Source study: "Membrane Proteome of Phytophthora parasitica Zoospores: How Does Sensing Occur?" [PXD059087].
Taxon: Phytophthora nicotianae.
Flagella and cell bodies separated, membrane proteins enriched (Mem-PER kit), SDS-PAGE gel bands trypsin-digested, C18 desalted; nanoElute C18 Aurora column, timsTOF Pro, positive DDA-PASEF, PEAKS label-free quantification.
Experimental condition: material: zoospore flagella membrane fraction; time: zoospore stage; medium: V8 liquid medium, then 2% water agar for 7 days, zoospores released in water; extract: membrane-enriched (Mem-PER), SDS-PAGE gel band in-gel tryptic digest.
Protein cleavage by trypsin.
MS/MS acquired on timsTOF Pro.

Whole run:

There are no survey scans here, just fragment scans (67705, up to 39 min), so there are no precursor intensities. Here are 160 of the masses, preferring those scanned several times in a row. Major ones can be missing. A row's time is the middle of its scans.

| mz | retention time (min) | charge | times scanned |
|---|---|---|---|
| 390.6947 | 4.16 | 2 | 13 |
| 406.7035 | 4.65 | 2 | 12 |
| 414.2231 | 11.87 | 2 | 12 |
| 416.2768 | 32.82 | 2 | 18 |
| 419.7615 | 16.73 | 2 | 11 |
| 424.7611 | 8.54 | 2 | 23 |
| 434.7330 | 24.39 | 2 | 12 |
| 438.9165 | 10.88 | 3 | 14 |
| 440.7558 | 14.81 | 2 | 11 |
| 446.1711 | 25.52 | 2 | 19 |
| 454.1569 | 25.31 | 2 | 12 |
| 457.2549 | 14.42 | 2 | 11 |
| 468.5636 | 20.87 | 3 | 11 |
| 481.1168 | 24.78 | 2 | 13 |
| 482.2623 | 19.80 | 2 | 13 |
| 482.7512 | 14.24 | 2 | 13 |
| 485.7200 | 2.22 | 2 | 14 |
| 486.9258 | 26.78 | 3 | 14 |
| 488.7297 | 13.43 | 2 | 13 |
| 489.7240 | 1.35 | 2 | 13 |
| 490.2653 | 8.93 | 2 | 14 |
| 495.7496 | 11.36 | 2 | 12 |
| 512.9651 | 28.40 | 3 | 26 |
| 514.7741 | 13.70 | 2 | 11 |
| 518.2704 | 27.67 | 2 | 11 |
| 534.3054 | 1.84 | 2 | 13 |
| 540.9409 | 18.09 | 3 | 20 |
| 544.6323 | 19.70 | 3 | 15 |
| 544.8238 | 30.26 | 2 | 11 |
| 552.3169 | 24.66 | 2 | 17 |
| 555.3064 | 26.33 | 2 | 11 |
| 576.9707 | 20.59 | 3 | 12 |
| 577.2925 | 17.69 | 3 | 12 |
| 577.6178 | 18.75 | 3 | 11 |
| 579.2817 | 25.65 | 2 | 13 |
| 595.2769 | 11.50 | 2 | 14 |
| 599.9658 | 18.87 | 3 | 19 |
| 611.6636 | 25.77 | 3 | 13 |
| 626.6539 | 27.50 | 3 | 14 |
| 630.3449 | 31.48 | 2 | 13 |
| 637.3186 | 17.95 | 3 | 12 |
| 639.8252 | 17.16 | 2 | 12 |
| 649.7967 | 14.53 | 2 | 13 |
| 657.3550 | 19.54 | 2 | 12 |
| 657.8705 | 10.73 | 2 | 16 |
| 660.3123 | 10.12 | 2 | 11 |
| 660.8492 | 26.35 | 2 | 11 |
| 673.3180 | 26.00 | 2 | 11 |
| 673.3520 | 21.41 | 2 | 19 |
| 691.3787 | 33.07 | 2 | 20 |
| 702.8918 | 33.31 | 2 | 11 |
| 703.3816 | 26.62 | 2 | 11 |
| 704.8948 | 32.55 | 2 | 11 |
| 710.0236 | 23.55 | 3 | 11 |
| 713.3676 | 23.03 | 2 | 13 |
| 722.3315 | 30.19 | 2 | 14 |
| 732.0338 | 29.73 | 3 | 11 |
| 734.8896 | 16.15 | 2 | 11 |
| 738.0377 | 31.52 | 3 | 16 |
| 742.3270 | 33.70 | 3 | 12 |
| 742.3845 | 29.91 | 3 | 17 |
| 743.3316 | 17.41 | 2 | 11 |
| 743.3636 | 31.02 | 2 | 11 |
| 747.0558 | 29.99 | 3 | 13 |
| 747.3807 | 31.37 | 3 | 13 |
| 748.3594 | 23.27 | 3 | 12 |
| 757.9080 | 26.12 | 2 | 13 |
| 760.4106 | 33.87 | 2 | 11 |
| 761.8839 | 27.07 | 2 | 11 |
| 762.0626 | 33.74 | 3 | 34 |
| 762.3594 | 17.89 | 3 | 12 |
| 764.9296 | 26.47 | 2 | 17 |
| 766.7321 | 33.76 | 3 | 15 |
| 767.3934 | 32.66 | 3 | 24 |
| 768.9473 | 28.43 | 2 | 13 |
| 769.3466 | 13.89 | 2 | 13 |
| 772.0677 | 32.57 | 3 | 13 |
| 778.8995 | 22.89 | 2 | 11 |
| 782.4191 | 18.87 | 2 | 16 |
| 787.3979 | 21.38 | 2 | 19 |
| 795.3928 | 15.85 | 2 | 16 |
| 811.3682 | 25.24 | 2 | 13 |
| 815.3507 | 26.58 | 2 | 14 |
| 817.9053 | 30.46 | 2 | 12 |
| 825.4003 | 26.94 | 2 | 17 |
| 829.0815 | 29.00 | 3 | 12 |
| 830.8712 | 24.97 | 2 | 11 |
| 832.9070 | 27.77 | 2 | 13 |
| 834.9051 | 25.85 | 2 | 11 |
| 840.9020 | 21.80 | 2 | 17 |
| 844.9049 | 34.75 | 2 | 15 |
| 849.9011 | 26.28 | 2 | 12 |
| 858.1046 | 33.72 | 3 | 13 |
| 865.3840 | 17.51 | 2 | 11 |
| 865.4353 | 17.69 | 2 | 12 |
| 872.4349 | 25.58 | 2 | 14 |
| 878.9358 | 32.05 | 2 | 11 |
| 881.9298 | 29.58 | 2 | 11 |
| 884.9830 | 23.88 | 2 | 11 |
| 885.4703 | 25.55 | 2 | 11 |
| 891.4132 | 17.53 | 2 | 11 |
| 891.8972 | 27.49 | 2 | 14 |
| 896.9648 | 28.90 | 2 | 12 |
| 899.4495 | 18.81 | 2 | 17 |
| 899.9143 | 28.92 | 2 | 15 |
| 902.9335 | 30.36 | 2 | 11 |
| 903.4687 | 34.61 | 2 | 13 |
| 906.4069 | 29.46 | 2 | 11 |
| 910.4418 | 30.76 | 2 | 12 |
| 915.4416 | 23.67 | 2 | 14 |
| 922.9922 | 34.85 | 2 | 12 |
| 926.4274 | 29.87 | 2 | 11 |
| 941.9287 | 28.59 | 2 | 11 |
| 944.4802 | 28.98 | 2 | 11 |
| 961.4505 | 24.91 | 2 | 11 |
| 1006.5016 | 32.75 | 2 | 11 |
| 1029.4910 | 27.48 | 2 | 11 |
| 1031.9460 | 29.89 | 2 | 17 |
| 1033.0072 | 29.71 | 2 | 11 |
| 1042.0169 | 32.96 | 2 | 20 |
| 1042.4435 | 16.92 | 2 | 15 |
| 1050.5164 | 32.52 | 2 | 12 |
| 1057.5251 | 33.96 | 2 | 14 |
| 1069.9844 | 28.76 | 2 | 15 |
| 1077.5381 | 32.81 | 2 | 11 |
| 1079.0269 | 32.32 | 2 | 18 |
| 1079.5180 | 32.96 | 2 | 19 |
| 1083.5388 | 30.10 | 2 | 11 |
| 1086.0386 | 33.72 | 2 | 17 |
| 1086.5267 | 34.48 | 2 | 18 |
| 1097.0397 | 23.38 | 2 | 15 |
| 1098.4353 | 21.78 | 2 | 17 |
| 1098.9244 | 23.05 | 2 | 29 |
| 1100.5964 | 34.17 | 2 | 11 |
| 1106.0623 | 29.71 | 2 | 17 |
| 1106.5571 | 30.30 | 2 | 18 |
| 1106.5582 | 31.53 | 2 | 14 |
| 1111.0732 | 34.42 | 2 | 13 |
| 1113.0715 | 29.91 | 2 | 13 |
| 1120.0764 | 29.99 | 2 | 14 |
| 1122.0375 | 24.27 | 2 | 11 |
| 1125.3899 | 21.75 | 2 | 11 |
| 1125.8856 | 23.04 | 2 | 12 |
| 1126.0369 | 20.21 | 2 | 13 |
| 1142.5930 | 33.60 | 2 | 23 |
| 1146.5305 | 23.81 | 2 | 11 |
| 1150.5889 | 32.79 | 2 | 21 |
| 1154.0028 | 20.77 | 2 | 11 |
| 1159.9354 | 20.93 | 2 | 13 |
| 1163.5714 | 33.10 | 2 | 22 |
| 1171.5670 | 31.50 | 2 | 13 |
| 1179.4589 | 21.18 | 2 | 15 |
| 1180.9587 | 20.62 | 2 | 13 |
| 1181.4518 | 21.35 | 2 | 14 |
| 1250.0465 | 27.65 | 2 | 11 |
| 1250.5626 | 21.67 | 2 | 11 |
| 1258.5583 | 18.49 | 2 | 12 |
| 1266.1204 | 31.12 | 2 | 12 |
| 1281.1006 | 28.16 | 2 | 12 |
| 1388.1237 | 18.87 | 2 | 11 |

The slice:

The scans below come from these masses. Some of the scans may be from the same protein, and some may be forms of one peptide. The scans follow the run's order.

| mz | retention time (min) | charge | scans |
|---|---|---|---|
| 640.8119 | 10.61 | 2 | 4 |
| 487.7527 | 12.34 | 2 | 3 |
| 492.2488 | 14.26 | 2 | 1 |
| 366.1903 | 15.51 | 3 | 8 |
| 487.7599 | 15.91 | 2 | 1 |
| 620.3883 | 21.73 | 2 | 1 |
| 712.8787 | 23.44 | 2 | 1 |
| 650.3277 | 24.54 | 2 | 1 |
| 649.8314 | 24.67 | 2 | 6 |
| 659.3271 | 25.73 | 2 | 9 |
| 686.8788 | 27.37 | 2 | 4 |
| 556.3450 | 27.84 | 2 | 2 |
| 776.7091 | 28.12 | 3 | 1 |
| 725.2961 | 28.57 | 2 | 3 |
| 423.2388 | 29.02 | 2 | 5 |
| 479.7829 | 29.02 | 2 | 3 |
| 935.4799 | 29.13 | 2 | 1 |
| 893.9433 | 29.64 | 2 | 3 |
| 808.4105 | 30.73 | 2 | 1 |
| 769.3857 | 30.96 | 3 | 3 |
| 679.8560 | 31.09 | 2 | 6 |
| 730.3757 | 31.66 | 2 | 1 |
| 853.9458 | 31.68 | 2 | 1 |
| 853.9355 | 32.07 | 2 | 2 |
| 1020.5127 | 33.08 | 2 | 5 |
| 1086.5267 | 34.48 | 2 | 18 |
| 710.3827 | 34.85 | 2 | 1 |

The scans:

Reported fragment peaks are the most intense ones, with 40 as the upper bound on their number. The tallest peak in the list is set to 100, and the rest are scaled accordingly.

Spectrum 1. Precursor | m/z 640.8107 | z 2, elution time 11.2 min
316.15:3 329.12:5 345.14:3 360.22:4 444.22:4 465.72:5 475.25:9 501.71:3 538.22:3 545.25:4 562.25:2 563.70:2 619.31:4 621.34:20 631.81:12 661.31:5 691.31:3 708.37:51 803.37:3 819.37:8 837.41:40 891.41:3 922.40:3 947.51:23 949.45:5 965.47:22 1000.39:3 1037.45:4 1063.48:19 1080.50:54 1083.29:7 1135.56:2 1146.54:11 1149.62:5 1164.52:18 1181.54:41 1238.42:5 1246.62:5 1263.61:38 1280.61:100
Fragment assignments: 360.22 y3 +NVK; 621.34 y5 +FN; 708.37 y6 +S; 837.41 y7 +E; 965.47 y8 +Q; 1080.50 y9 +D; 1181.54 y10 +T; 316.15 b3 +VTD; 444.22 b4 +Q; 1063.48 y9-NH3; 1164.52 y10-NH3; 631.81 parent-H2O²⁺; 1280.61 parent
Candidate peptides:
  VTDQESFNNVK - very high, 99%

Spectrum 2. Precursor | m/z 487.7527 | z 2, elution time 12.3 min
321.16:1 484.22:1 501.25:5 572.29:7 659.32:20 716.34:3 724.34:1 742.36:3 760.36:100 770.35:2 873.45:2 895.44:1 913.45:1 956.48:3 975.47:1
Fragment assignments: 501.25 y3 +YYR; 572.29 y4 +A; 659.32 y5 +S; 760.36 y6 +T; 873.45 y7 +I; 321.16 y2-NH3; 484.22 y3-NH3; 742.36 y6-H2O
Candidate peptides:
  TITSAYYR - very high, 99%

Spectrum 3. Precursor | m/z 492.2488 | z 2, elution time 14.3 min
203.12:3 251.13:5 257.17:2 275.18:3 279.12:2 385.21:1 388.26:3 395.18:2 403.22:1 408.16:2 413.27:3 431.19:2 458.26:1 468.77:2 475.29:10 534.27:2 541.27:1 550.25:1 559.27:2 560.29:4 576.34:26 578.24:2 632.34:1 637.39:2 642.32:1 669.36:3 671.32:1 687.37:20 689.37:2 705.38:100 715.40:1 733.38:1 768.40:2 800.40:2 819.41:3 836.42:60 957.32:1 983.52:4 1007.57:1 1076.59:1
Fragment assignments: 475.29 y4; 576.34 y5 +T; 705.38 y6 +E; 836.42 y7 +M; 279.12 b2 +FM; 408.16 b3 +E; 458.26 y4-NH3; 687.37 y6-H2O
Candidate peptides:
  FMETSLQK - very high, 99%

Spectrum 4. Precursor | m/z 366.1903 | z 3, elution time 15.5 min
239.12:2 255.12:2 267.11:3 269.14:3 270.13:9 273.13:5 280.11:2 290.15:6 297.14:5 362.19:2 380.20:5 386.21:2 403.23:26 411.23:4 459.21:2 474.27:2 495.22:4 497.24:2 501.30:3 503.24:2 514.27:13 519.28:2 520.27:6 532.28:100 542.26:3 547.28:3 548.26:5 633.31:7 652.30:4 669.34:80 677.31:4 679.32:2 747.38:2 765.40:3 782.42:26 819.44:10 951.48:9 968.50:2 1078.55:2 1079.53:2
Fragment assignments: 290.15 y2 +DR; 403.23 y3 +I; 532.28 y4 +E; 669.34 y5 +H; 782.42 y6 +L; 968.50 y7 +W; 386.21 y3-NH3; 514.27 y4-H2O; 652.30 y5-NH3; 951.48 y7-NH3; 297.14 b2-H2O; 547.28 b4-H2O; 548.26 b4-NH3; 677.31 b5-NH3; 239.12 int HE-CO; 267.11 int HE; 362.19 int LHE-H2O; 380.20 int LHE; 495.22 int HEID
Candidate peptides:
  QWLHEIDR - very high, 99%

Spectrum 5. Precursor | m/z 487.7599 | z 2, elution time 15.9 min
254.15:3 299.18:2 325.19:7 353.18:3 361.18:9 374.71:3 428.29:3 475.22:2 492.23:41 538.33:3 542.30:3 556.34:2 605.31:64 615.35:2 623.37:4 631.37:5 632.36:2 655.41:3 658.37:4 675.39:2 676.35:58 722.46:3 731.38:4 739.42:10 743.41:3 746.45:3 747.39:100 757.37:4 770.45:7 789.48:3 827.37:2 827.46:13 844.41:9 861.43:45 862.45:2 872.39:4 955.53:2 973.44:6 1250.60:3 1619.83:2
Fragment assignments: 361.18 y3 +GER; 492.23 y4 +M; 605.31 y5 +I; 676.35 y6 +A; 747.39 y7 +A; 861.43 y8 +N; 299.18 b3 +LNA; 844.41 y8-NH3; 353.18 b4-NH3
Candidate peptides:
  LNAAIMGER - very high, 99%

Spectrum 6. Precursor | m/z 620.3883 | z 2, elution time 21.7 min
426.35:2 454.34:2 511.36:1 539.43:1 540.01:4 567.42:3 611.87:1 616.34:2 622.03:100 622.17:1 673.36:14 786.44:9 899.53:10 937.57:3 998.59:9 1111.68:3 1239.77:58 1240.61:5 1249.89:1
Fragment assignments: 616.34 y6; 673.36 y7 +G; 786.44 y8 +I; 899.53 y9 +I; 998.59 y10 +V; 1111.68 y11 +L; 454.34 b4; 567.42 b5 +I; 426.35 a4; 539.43 a5; 1239.77 parent
Candidate peptides:
  KLVIIGPTDVGK - very high, 99%

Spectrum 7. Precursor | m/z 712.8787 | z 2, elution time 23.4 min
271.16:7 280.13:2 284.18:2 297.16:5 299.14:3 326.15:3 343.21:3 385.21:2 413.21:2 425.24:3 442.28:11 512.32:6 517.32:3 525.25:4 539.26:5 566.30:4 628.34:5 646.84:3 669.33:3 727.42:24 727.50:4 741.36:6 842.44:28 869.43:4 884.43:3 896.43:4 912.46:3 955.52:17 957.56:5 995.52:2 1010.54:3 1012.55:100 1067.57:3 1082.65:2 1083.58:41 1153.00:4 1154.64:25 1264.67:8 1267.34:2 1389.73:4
Fragment assignments: 343.21 y3 +APR; 442.28 y4 +V; 628.34 y6 +DA; 727.42 y7 +V; 842.44 y8 +D; 955.52 y9 +L; 1012.55 y10 +G; 1083.58 y11 +A; 1154.64 y12 +A; 413.21 b5; 912.46 b10; 425.24 y4-NH3; 995.52 y10-NH3; 1264.67 y13-H2O; 566.30 b7-NH3
Candidate peptides:
  AAQAAGLDVDAVAPR - very high, 99%

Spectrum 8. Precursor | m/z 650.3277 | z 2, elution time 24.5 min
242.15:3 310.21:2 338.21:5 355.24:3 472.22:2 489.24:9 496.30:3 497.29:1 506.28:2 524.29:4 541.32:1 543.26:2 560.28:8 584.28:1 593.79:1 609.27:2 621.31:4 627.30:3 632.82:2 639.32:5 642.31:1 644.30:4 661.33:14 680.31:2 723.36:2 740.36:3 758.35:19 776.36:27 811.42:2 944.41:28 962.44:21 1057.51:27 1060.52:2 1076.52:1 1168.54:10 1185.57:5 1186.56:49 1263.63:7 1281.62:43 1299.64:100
Fragment assignments: 489.24 y4; 560.28 y5 +A; 661.33 y6 +T; 776.36 y7 +D; 962.44 y8 +W; 1186.56 y10 +Q[Ammonia-loss]I; 593.79 y10²⁺; 338.21 b3 +LQ[Ammonia-loss]I; 524.29 b4 +W; 639.32 b5 +D; 740.36 b6 +T; 811.42 b7 +A; 472.22 y4-NH3; 543.26 y5-NH3; 644.30 y6-NH3; 758.35 y7-H2O; 944.41 y8-H2O; 1057.51 y9-H2O; 1168.54 y10-H2O; 506.28 b4-H2O; 621.31 b5-H2O; 310.21 a3; 496.30 a4; 1299.64 parent
Candidate peptides:
  LQ[Ammonia-loss]IWDTAGQER - low, 55%
  IQ[Ammonia-loss]IWDTAGQER - very low, 5%
  other - low, 40%
Mass alone cannot separate the I and L versions.

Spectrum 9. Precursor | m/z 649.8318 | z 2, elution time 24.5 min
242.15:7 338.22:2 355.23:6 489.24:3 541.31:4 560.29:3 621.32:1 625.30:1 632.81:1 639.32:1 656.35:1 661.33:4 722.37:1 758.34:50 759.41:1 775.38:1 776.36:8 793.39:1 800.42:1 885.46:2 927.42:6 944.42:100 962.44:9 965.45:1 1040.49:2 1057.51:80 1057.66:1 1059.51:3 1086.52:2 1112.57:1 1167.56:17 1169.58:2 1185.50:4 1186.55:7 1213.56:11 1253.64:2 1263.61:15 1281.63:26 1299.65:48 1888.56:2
Fragment assignments: 489.24 y4; 560.29 y5 +A; 758.34 y7 +DT[Dehydrated]; 944.42 y8 +W; 1057.51 y9 +I; 242.15 b2 +LQ; 355.23 b3 +I; 541.31 b4 +W; 656.35 b5 +D; 625.30 y6-H2O; 1040.49 y9-NH3; 1167.56 y10-H2O; 639.32 b5-NH3; 793.39 b7-NH3
Candidate peptides:
  LQIWDT[Dehydrated]AGQER - moderate, 70%
  LQIWD[Dehydrated]TAGQER - very low, 20%
The peaks do not settle the modification site.

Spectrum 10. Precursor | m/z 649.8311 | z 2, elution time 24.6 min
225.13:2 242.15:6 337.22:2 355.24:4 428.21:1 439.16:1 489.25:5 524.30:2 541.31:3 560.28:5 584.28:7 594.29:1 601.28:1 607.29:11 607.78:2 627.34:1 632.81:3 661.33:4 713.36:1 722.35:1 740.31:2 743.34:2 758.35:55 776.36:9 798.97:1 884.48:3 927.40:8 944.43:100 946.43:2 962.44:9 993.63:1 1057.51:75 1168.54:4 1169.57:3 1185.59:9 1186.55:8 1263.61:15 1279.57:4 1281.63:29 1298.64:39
Fragment assignments: 489.25 y4; 560.28 y5 +A; 661.33 y6 +T; 758.35 y7 +D[Dehydrated]; 944.43 y8 +W; 1057.51 y9 +I; 242.15 b2 +LQ; 355.24 b3 +I; 541.31 b4 +W; 927.40 y8-NH3; 1168.54 y10-NH3; 584.28 y10-H2O²⁺; 225.13 b2-NH3; 337.22 b3-H2O; 722.35 b6-NH3
Candidate peptides:
  LQIWD[Dehydrated]TAGQER - moderate, 75%
  IQIWD[Dehydrated]TAGQER - very low, 10%
  other - very low, 15%
Mass alone cannot separate the I and L versions.

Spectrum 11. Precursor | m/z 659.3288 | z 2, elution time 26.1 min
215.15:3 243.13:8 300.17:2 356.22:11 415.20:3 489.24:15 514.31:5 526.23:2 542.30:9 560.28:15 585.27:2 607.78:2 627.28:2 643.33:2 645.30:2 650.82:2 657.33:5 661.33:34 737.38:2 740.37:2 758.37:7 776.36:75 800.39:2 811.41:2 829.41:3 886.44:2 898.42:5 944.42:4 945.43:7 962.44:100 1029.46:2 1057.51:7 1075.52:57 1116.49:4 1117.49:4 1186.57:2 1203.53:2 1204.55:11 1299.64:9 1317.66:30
Fragment assignments: 489.24 y4; 560.28 y5 +A; 661.33 y6 +T; 776.36 y7 +D; 962.44 y8 +W; 1075.52 y9 +I; 1204.55 y10 +Q[Deamidated]; 243.13 b2 +LQ[Deamidated]; 356.22 b3 +I; 542.30 b4 +W; 657.33 b5 +D; 758.37 b6 +T; 829.41 b7 +A; 886.44 b8 +G; 415.20 y3-NH3; 944.42 y8-H2O; 1057.51 y9-H2O; 1186.57 y10-H2O; 740.37 b6-H2O; 514.31 a4; 650.82 parent-NH3²⁺; 1317.66 parent; 300.17 int IW
Candidate peptides:
  LQ[Deamidated]IWDTAGQER - moderate, 80%
  IQ[Deamidated]IWDTAGQER - very low, 10%
Mass alone cannot separate the I and L versions.

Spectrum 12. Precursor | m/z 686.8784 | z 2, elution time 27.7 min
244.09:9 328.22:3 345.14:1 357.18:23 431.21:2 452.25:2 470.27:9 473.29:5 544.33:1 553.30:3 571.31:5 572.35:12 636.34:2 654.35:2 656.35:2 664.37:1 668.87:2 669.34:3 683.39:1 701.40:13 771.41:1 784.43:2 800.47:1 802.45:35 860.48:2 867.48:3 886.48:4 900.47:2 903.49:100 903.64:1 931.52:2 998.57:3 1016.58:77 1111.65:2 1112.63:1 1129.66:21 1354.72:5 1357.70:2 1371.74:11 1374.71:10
Fragment assignments: 473.29 y4; 701.40 y6 +EV; 802.45 y7 +T; 903.49 y8 +T; 452.25 y8²⁺; 1016.58 y9 +I; 1129.66 y10 +I; 244.09 b2 +DQ; 357.18 b3 +I; 470.27 b4 +I; 571.31 b5 +T; 900.47 b8 +TEV; 683.39 y6-H2O; 784.43 y7-H2O; 998.57 y9-H2O; 1111.65 y10-H2O; 1112.63 y10-NH3; 553.30 b5-H2O; 654.35 b6-H2O; 328.22 int IIT
Candidate peptides:
  DQIITTEVNIAR - very high, 99%

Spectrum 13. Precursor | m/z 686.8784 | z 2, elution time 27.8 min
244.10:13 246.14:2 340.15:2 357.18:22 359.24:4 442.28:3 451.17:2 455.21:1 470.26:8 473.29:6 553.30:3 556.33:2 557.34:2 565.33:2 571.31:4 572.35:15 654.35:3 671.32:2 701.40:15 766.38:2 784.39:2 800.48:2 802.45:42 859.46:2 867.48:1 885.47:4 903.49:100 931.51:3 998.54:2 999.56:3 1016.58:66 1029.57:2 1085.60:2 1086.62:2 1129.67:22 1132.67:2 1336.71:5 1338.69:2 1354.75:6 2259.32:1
Same precursor as scan 12 and at about the same time. Recurring here: that scan's b4, b5, y4, y6, y7, y8, y9 and y10.
Fragment assignments: 359.24 y3 +IAR; 473.29 y4 +N; 572.35 y5 +V; 701.40 y6 +E; 802.45 y7 +T; 903.49 y8 +T; 1016.58 y9 +I; 1129.67 y10 +I; 565.33 y10²⁺; 244.10 b2 +DQ; 357.18 b3 +I; 470.26 b4 +I; 571.31 b5 +T; 999.56 y9-NH3; 556.33 y10-H2O²⁺; 340.15 b3-NH3; 553.30 b5-H2O; 654.35 b6-H2O
Candidate peptides:
  DQIITTEVNIAR - very high, 99%

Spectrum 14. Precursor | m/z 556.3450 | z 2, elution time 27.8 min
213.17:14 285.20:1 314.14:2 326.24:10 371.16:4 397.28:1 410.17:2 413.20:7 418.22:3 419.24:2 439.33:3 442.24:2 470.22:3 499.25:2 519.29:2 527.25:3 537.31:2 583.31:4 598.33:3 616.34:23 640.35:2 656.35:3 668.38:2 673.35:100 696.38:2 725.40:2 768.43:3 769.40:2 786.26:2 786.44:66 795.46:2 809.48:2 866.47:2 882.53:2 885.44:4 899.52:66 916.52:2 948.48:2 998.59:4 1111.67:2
Against scan 6, this peptide measures about 128.09 Da lighter. Recurring here: scan 6's y6, y7, y8, y9 and y10. Shifted by that mass: that scan's b5 to 439.33 (b4 here).
Fragment assignments: 616.34 y6; 673.35 y7 +G; 786.44 y8 +I; 899.52 y9 +I; 998.59 y10 +V; 326.24 b3 +LVI; 439.33 b4 +I; 809.48 b8; 768.43 y8-H2O; 1111.67 parent; 470.22 int PTDVG
Candidate peptides:
  LVIIGPTDVGK - very high, 99%

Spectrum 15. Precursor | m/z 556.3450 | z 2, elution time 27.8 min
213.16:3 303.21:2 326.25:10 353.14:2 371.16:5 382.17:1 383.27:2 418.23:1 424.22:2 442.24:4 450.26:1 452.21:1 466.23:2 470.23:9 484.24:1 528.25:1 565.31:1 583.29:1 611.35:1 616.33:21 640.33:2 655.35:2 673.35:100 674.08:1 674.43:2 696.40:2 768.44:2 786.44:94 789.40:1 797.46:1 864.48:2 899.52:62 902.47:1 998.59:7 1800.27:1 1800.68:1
The same precursor as scan 14 and at about the same time. Recurring here: scan 14's b3, y6, y7, y8, y9 and y10.
Fragment assignments: 418.23 y4; 616.33 y6 +PT; 673.35 y7 +G; 786.44 y8 +I; 899.52 y9 +I; 450.26 y9²⁺; 998.59 y10 +V; 213.16 b2 +LV; 326.25 b3 +I; 383.27 int VIIG
Candidate peptides:
  LVIIGPTDVGK - very high, 99%

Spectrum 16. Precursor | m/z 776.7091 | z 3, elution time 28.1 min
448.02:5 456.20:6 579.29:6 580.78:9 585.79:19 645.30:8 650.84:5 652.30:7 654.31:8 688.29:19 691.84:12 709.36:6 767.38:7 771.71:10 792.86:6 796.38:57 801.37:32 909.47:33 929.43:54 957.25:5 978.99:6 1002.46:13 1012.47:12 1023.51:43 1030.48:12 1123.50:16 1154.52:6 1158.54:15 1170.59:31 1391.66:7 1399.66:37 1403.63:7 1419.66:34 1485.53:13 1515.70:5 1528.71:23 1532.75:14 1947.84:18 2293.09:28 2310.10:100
Fragment assignments: 709.36 y6; 796.38 y7 +S; 909.47 y8 +L; 1023.51 y9 +N; 1170.59 y10 +F; 585.79 y10²⁺; 1399.66 y12 +TQ; 688.29 b6; 801.37 b7 +L; 929.43 b8 +Q; 1030.48 b9 +T; 1158.54 b10 +Q; 1419.66 b12 +FN; 1532.75 b13 +L; 691.84 y12-NH3²⁺; 1012.47 b9-H2O; 1515.70 b13-NH3; 1391.66 a12
Candidate peptides:
  RDEGETLQTQFNLSDNVYAK - high, 90%

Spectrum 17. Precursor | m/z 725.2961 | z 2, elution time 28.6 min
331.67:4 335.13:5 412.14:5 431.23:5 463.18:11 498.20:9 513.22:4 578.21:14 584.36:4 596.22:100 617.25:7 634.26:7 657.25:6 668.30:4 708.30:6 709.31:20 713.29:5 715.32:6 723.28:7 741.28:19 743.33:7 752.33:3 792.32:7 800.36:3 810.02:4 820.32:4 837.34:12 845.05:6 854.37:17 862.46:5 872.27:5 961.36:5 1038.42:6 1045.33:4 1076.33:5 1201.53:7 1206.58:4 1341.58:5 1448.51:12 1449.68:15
Fragment assignments: 412.14 y3 +YDD; 596.22 y5 +PS; 709.31 y6 +I; 335.13 b3 +GYN; 498.20 b4 +Y; 741.28 b6 +DQ; 854.37 b7 +I; 1201.53 b10 +PSY; 578.21 y5-H2O; 723.28 b6-H2O; 837.34 b7-NH3; 713.29 a6; 463.18 int PSYD
Candidate peptides:
  GYNYDQIPSYDD - very high, 99%

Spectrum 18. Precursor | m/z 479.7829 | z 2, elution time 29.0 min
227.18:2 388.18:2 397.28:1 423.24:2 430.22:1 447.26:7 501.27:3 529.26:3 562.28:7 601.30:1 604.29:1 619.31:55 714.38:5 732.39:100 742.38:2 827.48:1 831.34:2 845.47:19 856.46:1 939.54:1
Fragment assignments: 447.26 y5; 562.28 y6 +D; 619.31 y7 +G; 732.39 y8 +I; 845.47 y9 +L; 423.24 y9²⁺; 397.28 b4; 601.30 y7-H2O; 714.38 y8-H2O
Candidate peptides:
  LLIGDSGVGK - moderate, 80%
  LLLGDSGVGK - very low, 10%
Mass alone cannot separate the I and L versions.

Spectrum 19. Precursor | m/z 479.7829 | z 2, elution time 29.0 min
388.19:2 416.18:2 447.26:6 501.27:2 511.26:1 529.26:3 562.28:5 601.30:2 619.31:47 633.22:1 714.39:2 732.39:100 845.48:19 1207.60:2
Fragment assignments: 447.26 y5; 562.28 y6 +D; 619.31 y7 +G; 732.39 y8 +I; 845.48 y9 +L; 601.30 y7-H2O; 714.39 y8-H2O
Candidate peptides:
  LLIGDSGVGK - moderate, 80%
  LLLGDSGVGK - very low, 10%
Mass alone cannot separate the I and L versions.

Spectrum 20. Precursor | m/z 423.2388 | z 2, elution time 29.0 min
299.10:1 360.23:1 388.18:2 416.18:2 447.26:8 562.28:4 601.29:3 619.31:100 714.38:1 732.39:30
Fragment assignments: 360.23 y4; 447.26 y5 +S; 562.28 y6 +D; 619.31 y7 +G; 732.39 y8 +I; 601.29 y7-H2O; 714.38 y8-H2O
Candidate peptides:
  LIGDSGVGK - moderate, 80%
  LLGDSGVGK - very low, 10%
Mass alone cannot separate the I and L versions.

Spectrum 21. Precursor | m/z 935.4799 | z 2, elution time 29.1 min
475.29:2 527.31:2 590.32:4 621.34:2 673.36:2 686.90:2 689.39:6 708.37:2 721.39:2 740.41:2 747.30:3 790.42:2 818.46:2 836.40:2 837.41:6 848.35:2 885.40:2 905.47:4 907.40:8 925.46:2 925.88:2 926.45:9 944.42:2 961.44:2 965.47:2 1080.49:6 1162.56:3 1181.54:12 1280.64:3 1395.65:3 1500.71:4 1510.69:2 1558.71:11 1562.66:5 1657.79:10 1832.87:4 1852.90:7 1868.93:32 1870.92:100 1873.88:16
Against scan 1, the neutral mass is about 589.34 Da heavier. Recurring here: scan 1's y5, y6, y7, y8, y9 and y10. Moved by the same mass: scan 1's b3 to 905.47 (b8 here).
Fragment assignments: 621.34 y5; 708.37 y6 +S; 837.41 y7 +E; 965.47 y8 +Q; 1080.49 y9 +D; 1181.54 y10 +T; 1280.64 y11 +V; 1395.65 y12 +D; 1558.71 y13 +Y; 1657.79 y14 +V; 475.29 b4; 590.32 b5 +D; 689.39 b6 +V; 905.47 b8 +TD; 1162.56 b10 +QE; 1510.69 b13 +SFN; 926.45 parent-H2O²⁺
Candidate peptides:
  IVVYDVTDQESFNNVK - high, 90%

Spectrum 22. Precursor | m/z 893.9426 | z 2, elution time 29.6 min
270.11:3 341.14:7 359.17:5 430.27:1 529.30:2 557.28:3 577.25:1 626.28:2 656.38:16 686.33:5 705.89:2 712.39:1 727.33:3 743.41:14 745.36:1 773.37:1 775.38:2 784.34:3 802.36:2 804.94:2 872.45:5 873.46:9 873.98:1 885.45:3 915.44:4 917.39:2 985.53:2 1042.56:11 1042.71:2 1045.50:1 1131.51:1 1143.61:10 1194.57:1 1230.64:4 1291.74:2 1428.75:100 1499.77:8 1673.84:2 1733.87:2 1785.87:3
Fragment assignments: 430.27 y4; 656.38 y6 +PE; 743.41 y7 +S; 872.45 y8 +E; 985.53 y9 +L; 1042.56 y10 +G; 1143.61 y11 +T; 1230.64 y12 +S; 1428.75 y14 +PT; 1499.77 y15 +A; 1673.84 y17 +SS; 802.36 b9; 915.44 b10 +L; 1131.51 b12 +ES; 270.11 b3-H2O; 341.14 b4-H2O; 626.28 b7-H2O; 727.33 b8-H2O; 784.34 b9-H2O; 885.45 parent-NH3²⁺
Candidate peptides:
  [Acetyl]-ASSAPTSTGLESPEALAR - very high, 99%

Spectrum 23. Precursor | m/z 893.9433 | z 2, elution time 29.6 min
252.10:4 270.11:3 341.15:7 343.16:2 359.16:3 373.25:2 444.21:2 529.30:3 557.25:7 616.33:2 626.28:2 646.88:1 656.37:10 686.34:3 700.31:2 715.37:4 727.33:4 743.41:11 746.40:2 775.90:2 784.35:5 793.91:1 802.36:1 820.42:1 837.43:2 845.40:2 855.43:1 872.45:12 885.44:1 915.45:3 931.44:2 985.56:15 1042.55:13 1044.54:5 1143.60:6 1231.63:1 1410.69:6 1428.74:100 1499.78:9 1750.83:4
The same precursor as scan 22 and at about the same time. Recurring here: that scan's b10, y6, y7, y8, y10, y11, y14 and y15.
Fragment assignments: 656.37 y6; 743.41 y7 +S; 872.45 y8 +E; 1042.55 y10 +GL; 1143.60 y11 +T; 1428.74 y14 +PTS; 1499.78 y15 +A; 793.91 y16²⁺ +S; 837.43 y17²⁺ +S; 359.16 b4; 557.25 b6 +PT; 802.36 b9 +STG; 915.45 b10 +L; 855.43 y8-NH3; 270.11 b3-H2O; 341.15 b4-H2O; 626.28 b7-H2O; 727.33 b8-H2O; 784.35 b9-H2O; 885.44 parent-NH3²⁺; 343.16 int SSAP; 444.21 int PTSTG
Candidate peptides:
  [Acetyl]-ASSAPTSTGLESPEALAR - very high, 99%

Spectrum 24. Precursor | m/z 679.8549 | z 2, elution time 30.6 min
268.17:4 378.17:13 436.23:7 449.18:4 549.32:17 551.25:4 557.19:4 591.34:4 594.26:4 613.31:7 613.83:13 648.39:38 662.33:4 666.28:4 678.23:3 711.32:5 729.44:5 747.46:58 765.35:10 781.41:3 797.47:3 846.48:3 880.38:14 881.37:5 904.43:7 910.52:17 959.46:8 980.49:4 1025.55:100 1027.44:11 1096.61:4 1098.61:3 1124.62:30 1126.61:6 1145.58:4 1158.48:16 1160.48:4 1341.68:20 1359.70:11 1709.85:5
Fragment assignments: 449.18 y4; 711.32 y6 +VY; 436.23 b5; 549.32 b6 +I; 648.39 b7 +V; 747.46 b8 +V; 910.52 b9 +Y; 1025.55 b10 +D; 1124.62 b11 +V; 729.44 b8-H2O; 378.17 int VYD
Candidate peptides:
  GAHGIIVVYDVTD - very high, 99%

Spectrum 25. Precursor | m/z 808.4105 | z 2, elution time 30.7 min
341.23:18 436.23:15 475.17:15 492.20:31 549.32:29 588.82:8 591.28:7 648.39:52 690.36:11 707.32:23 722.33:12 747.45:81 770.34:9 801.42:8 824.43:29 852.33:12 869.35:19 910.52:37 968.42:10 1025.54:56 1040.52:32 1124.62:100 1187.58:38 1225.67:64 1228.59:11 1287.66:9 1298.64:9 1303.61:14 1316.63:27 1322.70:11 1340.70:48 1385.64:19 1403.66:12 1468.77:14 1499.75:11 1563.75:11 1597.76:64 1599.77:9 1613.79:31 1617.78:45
Relative to scan 24, the neutral mass is about 257.11 Da heavier. Recurring here: that scan's b5, b6, b7, b8, b9, b10 and b11. Shifted by that mass: that scan's y6 to 968.42 (y8 here).
Fragment assignments: 492.20 y4; 591.28 y5 +V; 869.35 y7 +YD; 968.42 y8 +V; 436.23 b5; 549.32 b6 +I; 648.39 b7 +V; 747.45 b8 +V; 910.52 b9 +Y; 1025.54 b10 +D; 1124.62 b11 +V; 1225.67 b12 +T; 1340.70 b13 +D; 1468.77 b14 +Q; 475.17 y4-NH3; 852.33 y7-NH3; 1322.70 b13-H2O
Candidate peptides:
  GAHGIIVVYDVTDQE - very high, 99%

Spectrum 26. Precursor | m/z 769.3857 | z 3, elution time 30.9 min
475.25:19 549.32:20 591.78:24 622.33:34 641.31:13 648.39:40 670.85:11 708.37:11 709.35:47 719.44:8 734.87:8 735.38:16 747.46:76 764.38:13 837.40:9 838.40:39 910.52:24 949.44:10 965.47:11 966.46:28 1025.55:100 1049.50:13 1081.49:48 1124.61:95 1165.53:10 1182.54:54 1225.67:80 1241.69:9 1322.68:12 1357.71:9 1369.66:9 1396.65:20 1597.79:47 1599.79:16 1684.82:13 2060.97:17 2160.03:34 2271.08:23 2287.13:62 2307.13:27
Relative to scan 25, this peptide measures about 690.33 Da heavier. Recurring here: that scan's b6, b7, b8, b9, b10, b11 and b12. Moved by the same mass: scan 25's y4 to 1182.54 (y10 here).
Fragment assignments: 475.25 y4; 622.33 y5 +F; 709.35 y6 +S; 838.40 y7 +E; 966.46 y8 +Q; 1081.49 y9 +D; 1182.54 y10 +T; 641.31 y11²⁺ +V; 1396.65 y12 +D; 549.32 b6; 648.39 b7 +V; 747.46 b8 +V; 910.52 b9 +Y; 1025.55 b10 +D; 1124.61 b11 +V; 1225.67 b12 +T; 670.85 b13²⁺ +D; 734.87 b14²⁺ +Q; 1597.79 b15 +E; 1684.82 b16 +S; 2060.97 b19 +FNN[Deamidated]; 2160.03 b20 +V; 949.44 y8-NH3; 1322.68 b13-H2O
Candidate peptides:
  GAHGIIVVYDVTDQESFNN[Deamidated]VK - low, 50%
  GAHGIIVVYDVTDQESFN[Deamidated]NVK - low, 45%
The peaks do not settle the modification site.

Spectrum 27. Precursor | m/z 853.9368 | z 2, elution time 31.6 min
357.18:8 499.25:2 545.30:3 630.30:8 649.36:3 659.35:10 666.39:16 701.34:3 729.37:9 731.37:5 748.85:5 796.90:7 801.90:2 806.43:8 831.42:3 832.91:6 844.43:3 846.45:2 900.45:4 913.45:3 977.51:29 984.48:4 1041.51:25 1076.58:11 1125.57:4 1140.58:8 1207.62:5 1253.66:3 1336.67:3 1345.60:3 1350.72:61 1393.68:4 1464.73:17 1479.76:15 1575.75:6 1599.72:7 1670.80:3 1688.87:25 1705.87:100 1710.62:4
Fragment assignments: 913.45 y7; 1041.51 y9 +GA; 1140.58 y10 +V; 1253.66 y11 +L; 1350.72 y12 +P; 1479.76 y13 +E; 357.18 b3 +NIE; 666.39 b6 +PLV; 977.51 y9-CH4SO; 1076.58 y10-CH4SO; 649.36 b6-NH3
Candidate peptides:
  NIEPLVGALQQM[Oxidation]YSK - high, 90%

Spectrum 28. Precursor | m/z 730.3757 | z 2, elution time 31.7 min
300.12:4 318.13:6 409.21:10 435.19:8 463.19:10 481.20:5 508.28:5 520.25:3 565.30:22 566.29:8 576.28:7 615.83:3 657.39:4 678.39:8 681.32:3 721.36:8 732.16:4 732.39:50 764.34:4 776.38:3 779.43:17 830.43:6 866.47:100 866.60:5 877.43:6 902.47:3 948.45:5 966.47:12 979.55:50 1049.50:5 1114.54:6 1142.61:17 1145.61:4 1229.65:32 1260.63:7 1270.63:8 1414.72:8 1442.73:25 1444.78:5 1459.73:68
Fragment assignments: 409.21 y3 +DFK; 508.28 y4 +V; 565.30 y5 +G; 678.39 y6 +I; 779.43 y7 +T; 866.47 y8 +S; 979.55 y9 +I; 1142.61 y10 +Y; 1229.65 y11 +S; 318.13 b3 +TES; 481.20 b4 +Y; 681.32 b6 +IS; 300.12 b3-H2O; 463.19 b4-H2O; 576.28 b5-H2O; 764.34 b7-H2O; 877.43 b8-H2O; 721.36 parent-H2O²⁺
Candidate peptides:
  TESYISTIGVDFK - very high, 99%

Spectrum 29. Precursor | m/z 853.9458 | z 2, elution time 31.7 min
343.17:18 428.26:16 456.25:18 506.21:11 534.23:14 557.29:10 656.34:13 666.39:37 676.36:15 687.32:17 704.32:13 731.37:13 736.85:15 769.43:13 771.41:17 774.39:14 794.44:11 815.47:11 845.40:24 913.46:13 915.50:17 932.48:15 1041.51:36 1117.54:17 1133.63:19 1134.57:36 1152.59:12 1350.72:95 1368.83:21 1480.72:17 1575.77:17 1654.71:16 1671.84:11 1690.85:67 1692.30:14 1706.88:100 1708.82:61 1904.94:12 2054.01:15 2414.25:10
The same precursor as scan 27 and at about the same time. The peaks in common include scan 27's b6, y7, y9 and y12.
Fragment assignments: 913.46 y7; 1041.51 y9 +GA; 1350.72 y12 +PLV; 666.39 b6; 794.44 b8 +GA; 731.37 y13-H2O²⁺
Candidate peptides:
  NIEPLVGALQQM[Oxidation]YSK - low, 60%
  other - low, 40%

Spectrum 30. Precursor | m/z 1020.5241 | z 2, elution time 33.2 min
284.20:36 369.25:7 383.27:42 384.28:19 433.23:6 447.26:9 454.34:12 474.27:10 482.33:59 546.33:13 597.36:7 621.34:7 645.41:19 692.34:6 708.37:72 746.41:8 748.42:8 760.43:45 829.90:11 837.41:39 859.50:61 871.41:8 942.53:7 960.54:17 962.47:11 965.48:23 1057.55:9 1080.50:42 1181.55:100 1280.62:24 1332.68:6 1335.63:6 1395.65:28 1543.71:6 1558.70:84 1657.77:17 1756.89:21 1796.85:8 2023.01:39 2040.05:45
Relative to scan 21, the neutral mass is about 170.09 Da heavier. Recurring here: scan 21's y7, y8, y9, y10, y11, y12, y13 and y14. Moved by the same mass: that scan's b10 to 1332.68 (b12 here).
Fragment assignments: 474.27 y4; 621.34 y5 +F; 708.37 y6 +S; 837.41 y7 +E; 965.48 y8 +Q; 1080.50 y9 +D; 1181.55 y10 +T; 1280.62 y11 +V; 1395.65 y12 +D; 1558.70 y13 +Y; 1657.77 y14 +V; 1756.89 y15 +V; 284.20 b3 +GII; 383.27 b4 +V; 482.33 b5 +V; 645.41 b6 +Y; 760.43 b7 +D; 859.50 b8 +V; 960.54 b9 +T; 1332.68 b12 +DQE; 942.53 b9-H2O; 1057.55 b10-H2O; 454.34 a5; 2040.05 parent
Candidate peptides:
  GIIVVYDVTDQESFNNVK - very high, 99%

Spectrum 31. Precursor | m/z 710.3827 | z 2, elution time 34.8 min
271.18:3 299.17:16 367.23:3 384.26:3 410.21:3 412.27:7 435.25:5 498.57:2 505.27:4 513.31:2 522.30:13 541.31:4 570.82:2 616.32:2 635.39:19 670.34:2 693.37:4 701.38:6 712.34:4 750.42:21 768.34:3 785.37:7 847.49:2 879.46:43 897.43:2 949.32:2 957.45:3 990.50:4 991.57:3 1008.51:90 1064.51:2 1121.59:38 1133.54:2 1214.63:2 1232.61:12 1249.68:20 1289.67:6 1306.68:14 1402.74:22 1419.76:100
Fragment assignments: 522.30 y4; 635.39 y5 +L; 750.42 y6 +D; 879.46 y7 +E; 1008.51 y8 +E; 1121.59 y9 +I; 1249.68 y10 +Q; 1306.68 y11 +G; 299.17 b3 +LGQ; 412.27 b4 +I; 541.31 b5 +E; 670.34 b6 +E; 785.37 b7 +D; 505.27 y4-NH3; 990.50 y8-H2O; 1232.61 y10-NH3; 616.32 y10-H2O²⁺; 768.34 b7-NH3; 271.18 a3; 701.38 parent-H2O²⁺; 1419.76 parent
Candidate peptides:
  LGQIEEDLSFLR - very high, 99%

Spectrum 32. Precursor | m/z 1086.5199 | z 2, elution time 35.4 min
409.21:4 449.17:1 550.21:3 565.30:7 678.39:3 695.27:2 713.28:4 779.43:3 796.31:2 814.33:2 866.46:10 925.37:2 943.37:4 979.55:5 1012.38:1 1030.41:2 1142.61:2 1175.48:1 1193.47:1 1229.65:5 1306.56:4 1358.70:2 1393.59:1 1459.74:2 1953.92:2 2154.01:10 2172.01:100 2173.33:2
Against scan 28, the neutral mass is about 712.29 Da heavier. Recurring here: scan 28's y3, y5, y6, y7, y8, y9, y10 and y11. Shifted by that mass: that scan's b3 to 1030.41 (b9 here), b4 to 1193.47 (b10 here), b6 to 1393.59 (b12 here).
Fragment assignments: 409.21 y3 +DFK; 565.30 y5 +GV; 678.39 y6 +I; 779.43 y7 +T; 866.46 y8 +S; 979.55 y9 +I; 1142.61 y10 +Y; 1229.65 y11 +S; 1358.70 y12 +E; 1459.74 y13 +T; 1953.92 y17; 449.17 b4; 550.21 b5 +T; 713.28 b6 +Y; 814.33 b7 +T; 943.37 b8 +E; 1030.41 b9 +S; 1193.47 b10 +Y; 1306.56 b11 +I; 1393.59 b12 +S; 695.27 b6-H2O; 796.31 b7-H2O; 925.37 b8-H2O; 1012.38 b9-H2O; 1175.48 b10-H2O; 2172.01 parent
Candidate peptides:
  FADDTYTESYISTIGVDFK - high, 90%

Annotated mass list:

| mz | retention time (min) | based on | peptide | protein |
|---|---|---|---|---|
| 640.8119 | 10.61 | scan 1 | VTDQESFNNVK | Ras GTP-binding protein YPT1 (W2MVW7) |
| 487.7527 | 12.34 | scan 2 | TITSAYYR | a variant or close relative of Ras GTP-binding protein YPT1 (W2MVW7) |
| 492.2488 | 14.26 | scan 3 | FMETSLQK | Prefoldin subunit 3 (A0A0W8C2J3) |
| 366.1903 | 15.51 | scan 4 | QWLHEIDR | Ras GTP-binding protein YPT1 (W2MVW7) |
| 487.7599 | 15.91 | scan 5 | LNAAIMGER | Prefoldin subunit 3 (A0A0W8C2J3) |
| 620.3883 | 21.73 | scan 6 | KLVIIGPTDVGK | a variant or close relative of Ras GTP-binding protein YPT1 (W2MVW7) |
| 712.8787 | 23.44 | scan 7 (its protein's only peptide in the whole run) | AAQAAGLDVDAVAPR | methylmalonyl-CoA mutase (W2M0R4) (rests on one peptide) |
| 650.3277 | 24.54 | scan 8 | LQ[Ammonia-loss]IWDTAGQER (uncertain) | Ras GTP-binding protein YPT1 (W2MVW7), if the peptide is right |
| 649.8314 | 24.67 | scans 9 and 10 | LQIWD[Dehydrated]TAGQER (I or L uncertain) | Ras GTP-binding protein YPT1 (W2MVW7) |
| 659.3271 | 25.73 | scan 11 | LQ[Deamidated]IWDTAGQER (I or L uncertain) | Ras GTP-binding protein YPT1 (W2MVW7) |
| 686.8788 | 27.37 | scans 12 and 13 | DQIITTEVNIAR | Prefoldin subunit 3 (A0A0W8C2J3) |
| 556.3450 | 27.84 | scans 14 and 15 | LVIIGPTDVGK | a variant or close relative of Ras GTP-binding protein YPT1 (W2MVW7) |
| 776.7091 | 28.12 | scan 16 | RDEGETLQTQFNLSDNVYAK | Prefoldin subunit 3 (A0A0W8C2J3) |
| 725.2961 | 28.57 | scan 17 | GYNYDQIPSYDD | Transmembrane protein 230 (W2IW50) |
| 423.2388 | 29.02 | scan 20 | LIGDSGVGK (I or L uncertain) | Ras GTP-binding protein YPT1 (W2MVW7) |
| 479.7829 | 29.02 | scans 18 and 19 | LLIGDSGVGK (I or L uncertain) | Ras GTP-binding protein YPT1 (W2MVW7) |
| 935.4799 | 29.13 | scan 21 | IVVYDVTDQESFNNVK | Ras GTP-binding protein YPT1 (W2MVW7) |
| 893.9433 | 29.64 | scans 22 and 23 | [Acetyl]-ASSAPTSTGLESPEALAR | Prefoldin subunit 3 (A0A0W8C2J3) |
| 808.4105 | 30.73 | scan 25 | GAHGIIVVYDVTDQE | Ras GTP-binding protein YPT1 (W2MVW7) |
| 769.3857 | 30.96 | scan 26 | GAHGIIVVYDVTDQESFNN[Deamidated]VK (site uncertain) | Ras GTP-binding protein YPT1 (W2MVW7) |
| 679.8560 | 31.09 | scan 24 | GAHGIIVVYDVTD | Ras GTP-binding protein YPT1 (W2MVW7) |
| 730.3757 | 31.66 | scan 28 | TESYISTIGVDFK | Ras GTP-binding protein YPT1 (W2MVW7) |
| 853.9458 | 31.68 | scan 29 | NIEPLVGALQQM[Oxidation]YSK (uncertain) | Prefoldin subunit 3 (A0A0W8C2J3), if the peptide is right |
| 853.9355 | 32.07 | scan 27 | NIEPLVGALQQM[Oxidation]YSK | Prefoldin subunit 3 (A0A0W8C2J3) |
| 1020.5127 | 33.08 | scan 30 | GIIVVYDVTDQESFNNVK | Ras GTP-binding protein YPT1 (W2MVW7) |
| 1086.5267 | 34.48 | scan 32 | FADDTYTESYISTIGVDFK | Ras GTP-binding protein YPT1 (W2MVW7) |
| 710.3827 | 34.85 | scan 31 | LGQIEEDLSFLR | Prefoldin subunit 3 (A0A0W8C2J3) |

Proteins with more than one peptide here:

- Scans 1, 2, 4, 6, 9, 10, 11, 14, 15, 18, 19, 20, 21, 24, 25, 26, 28, 30 and 32: 15 peptides of Ras GTP-binding protein YPT1 (AM587_10017459, W2MVW7) or of its close relatives. Scan 8 may belong here too.
- Scans 3, 5, 12, 13, 16, 22, 23, 27 and 31: 7 peptides of Prefoldin subunit 3 (AM587_10007325, A0A0W8C2J3). These scans cover residues 2-28, 53-67, 70-77, 103-122 and 164-187 of its 211 residues. Scan 29 may belong here too.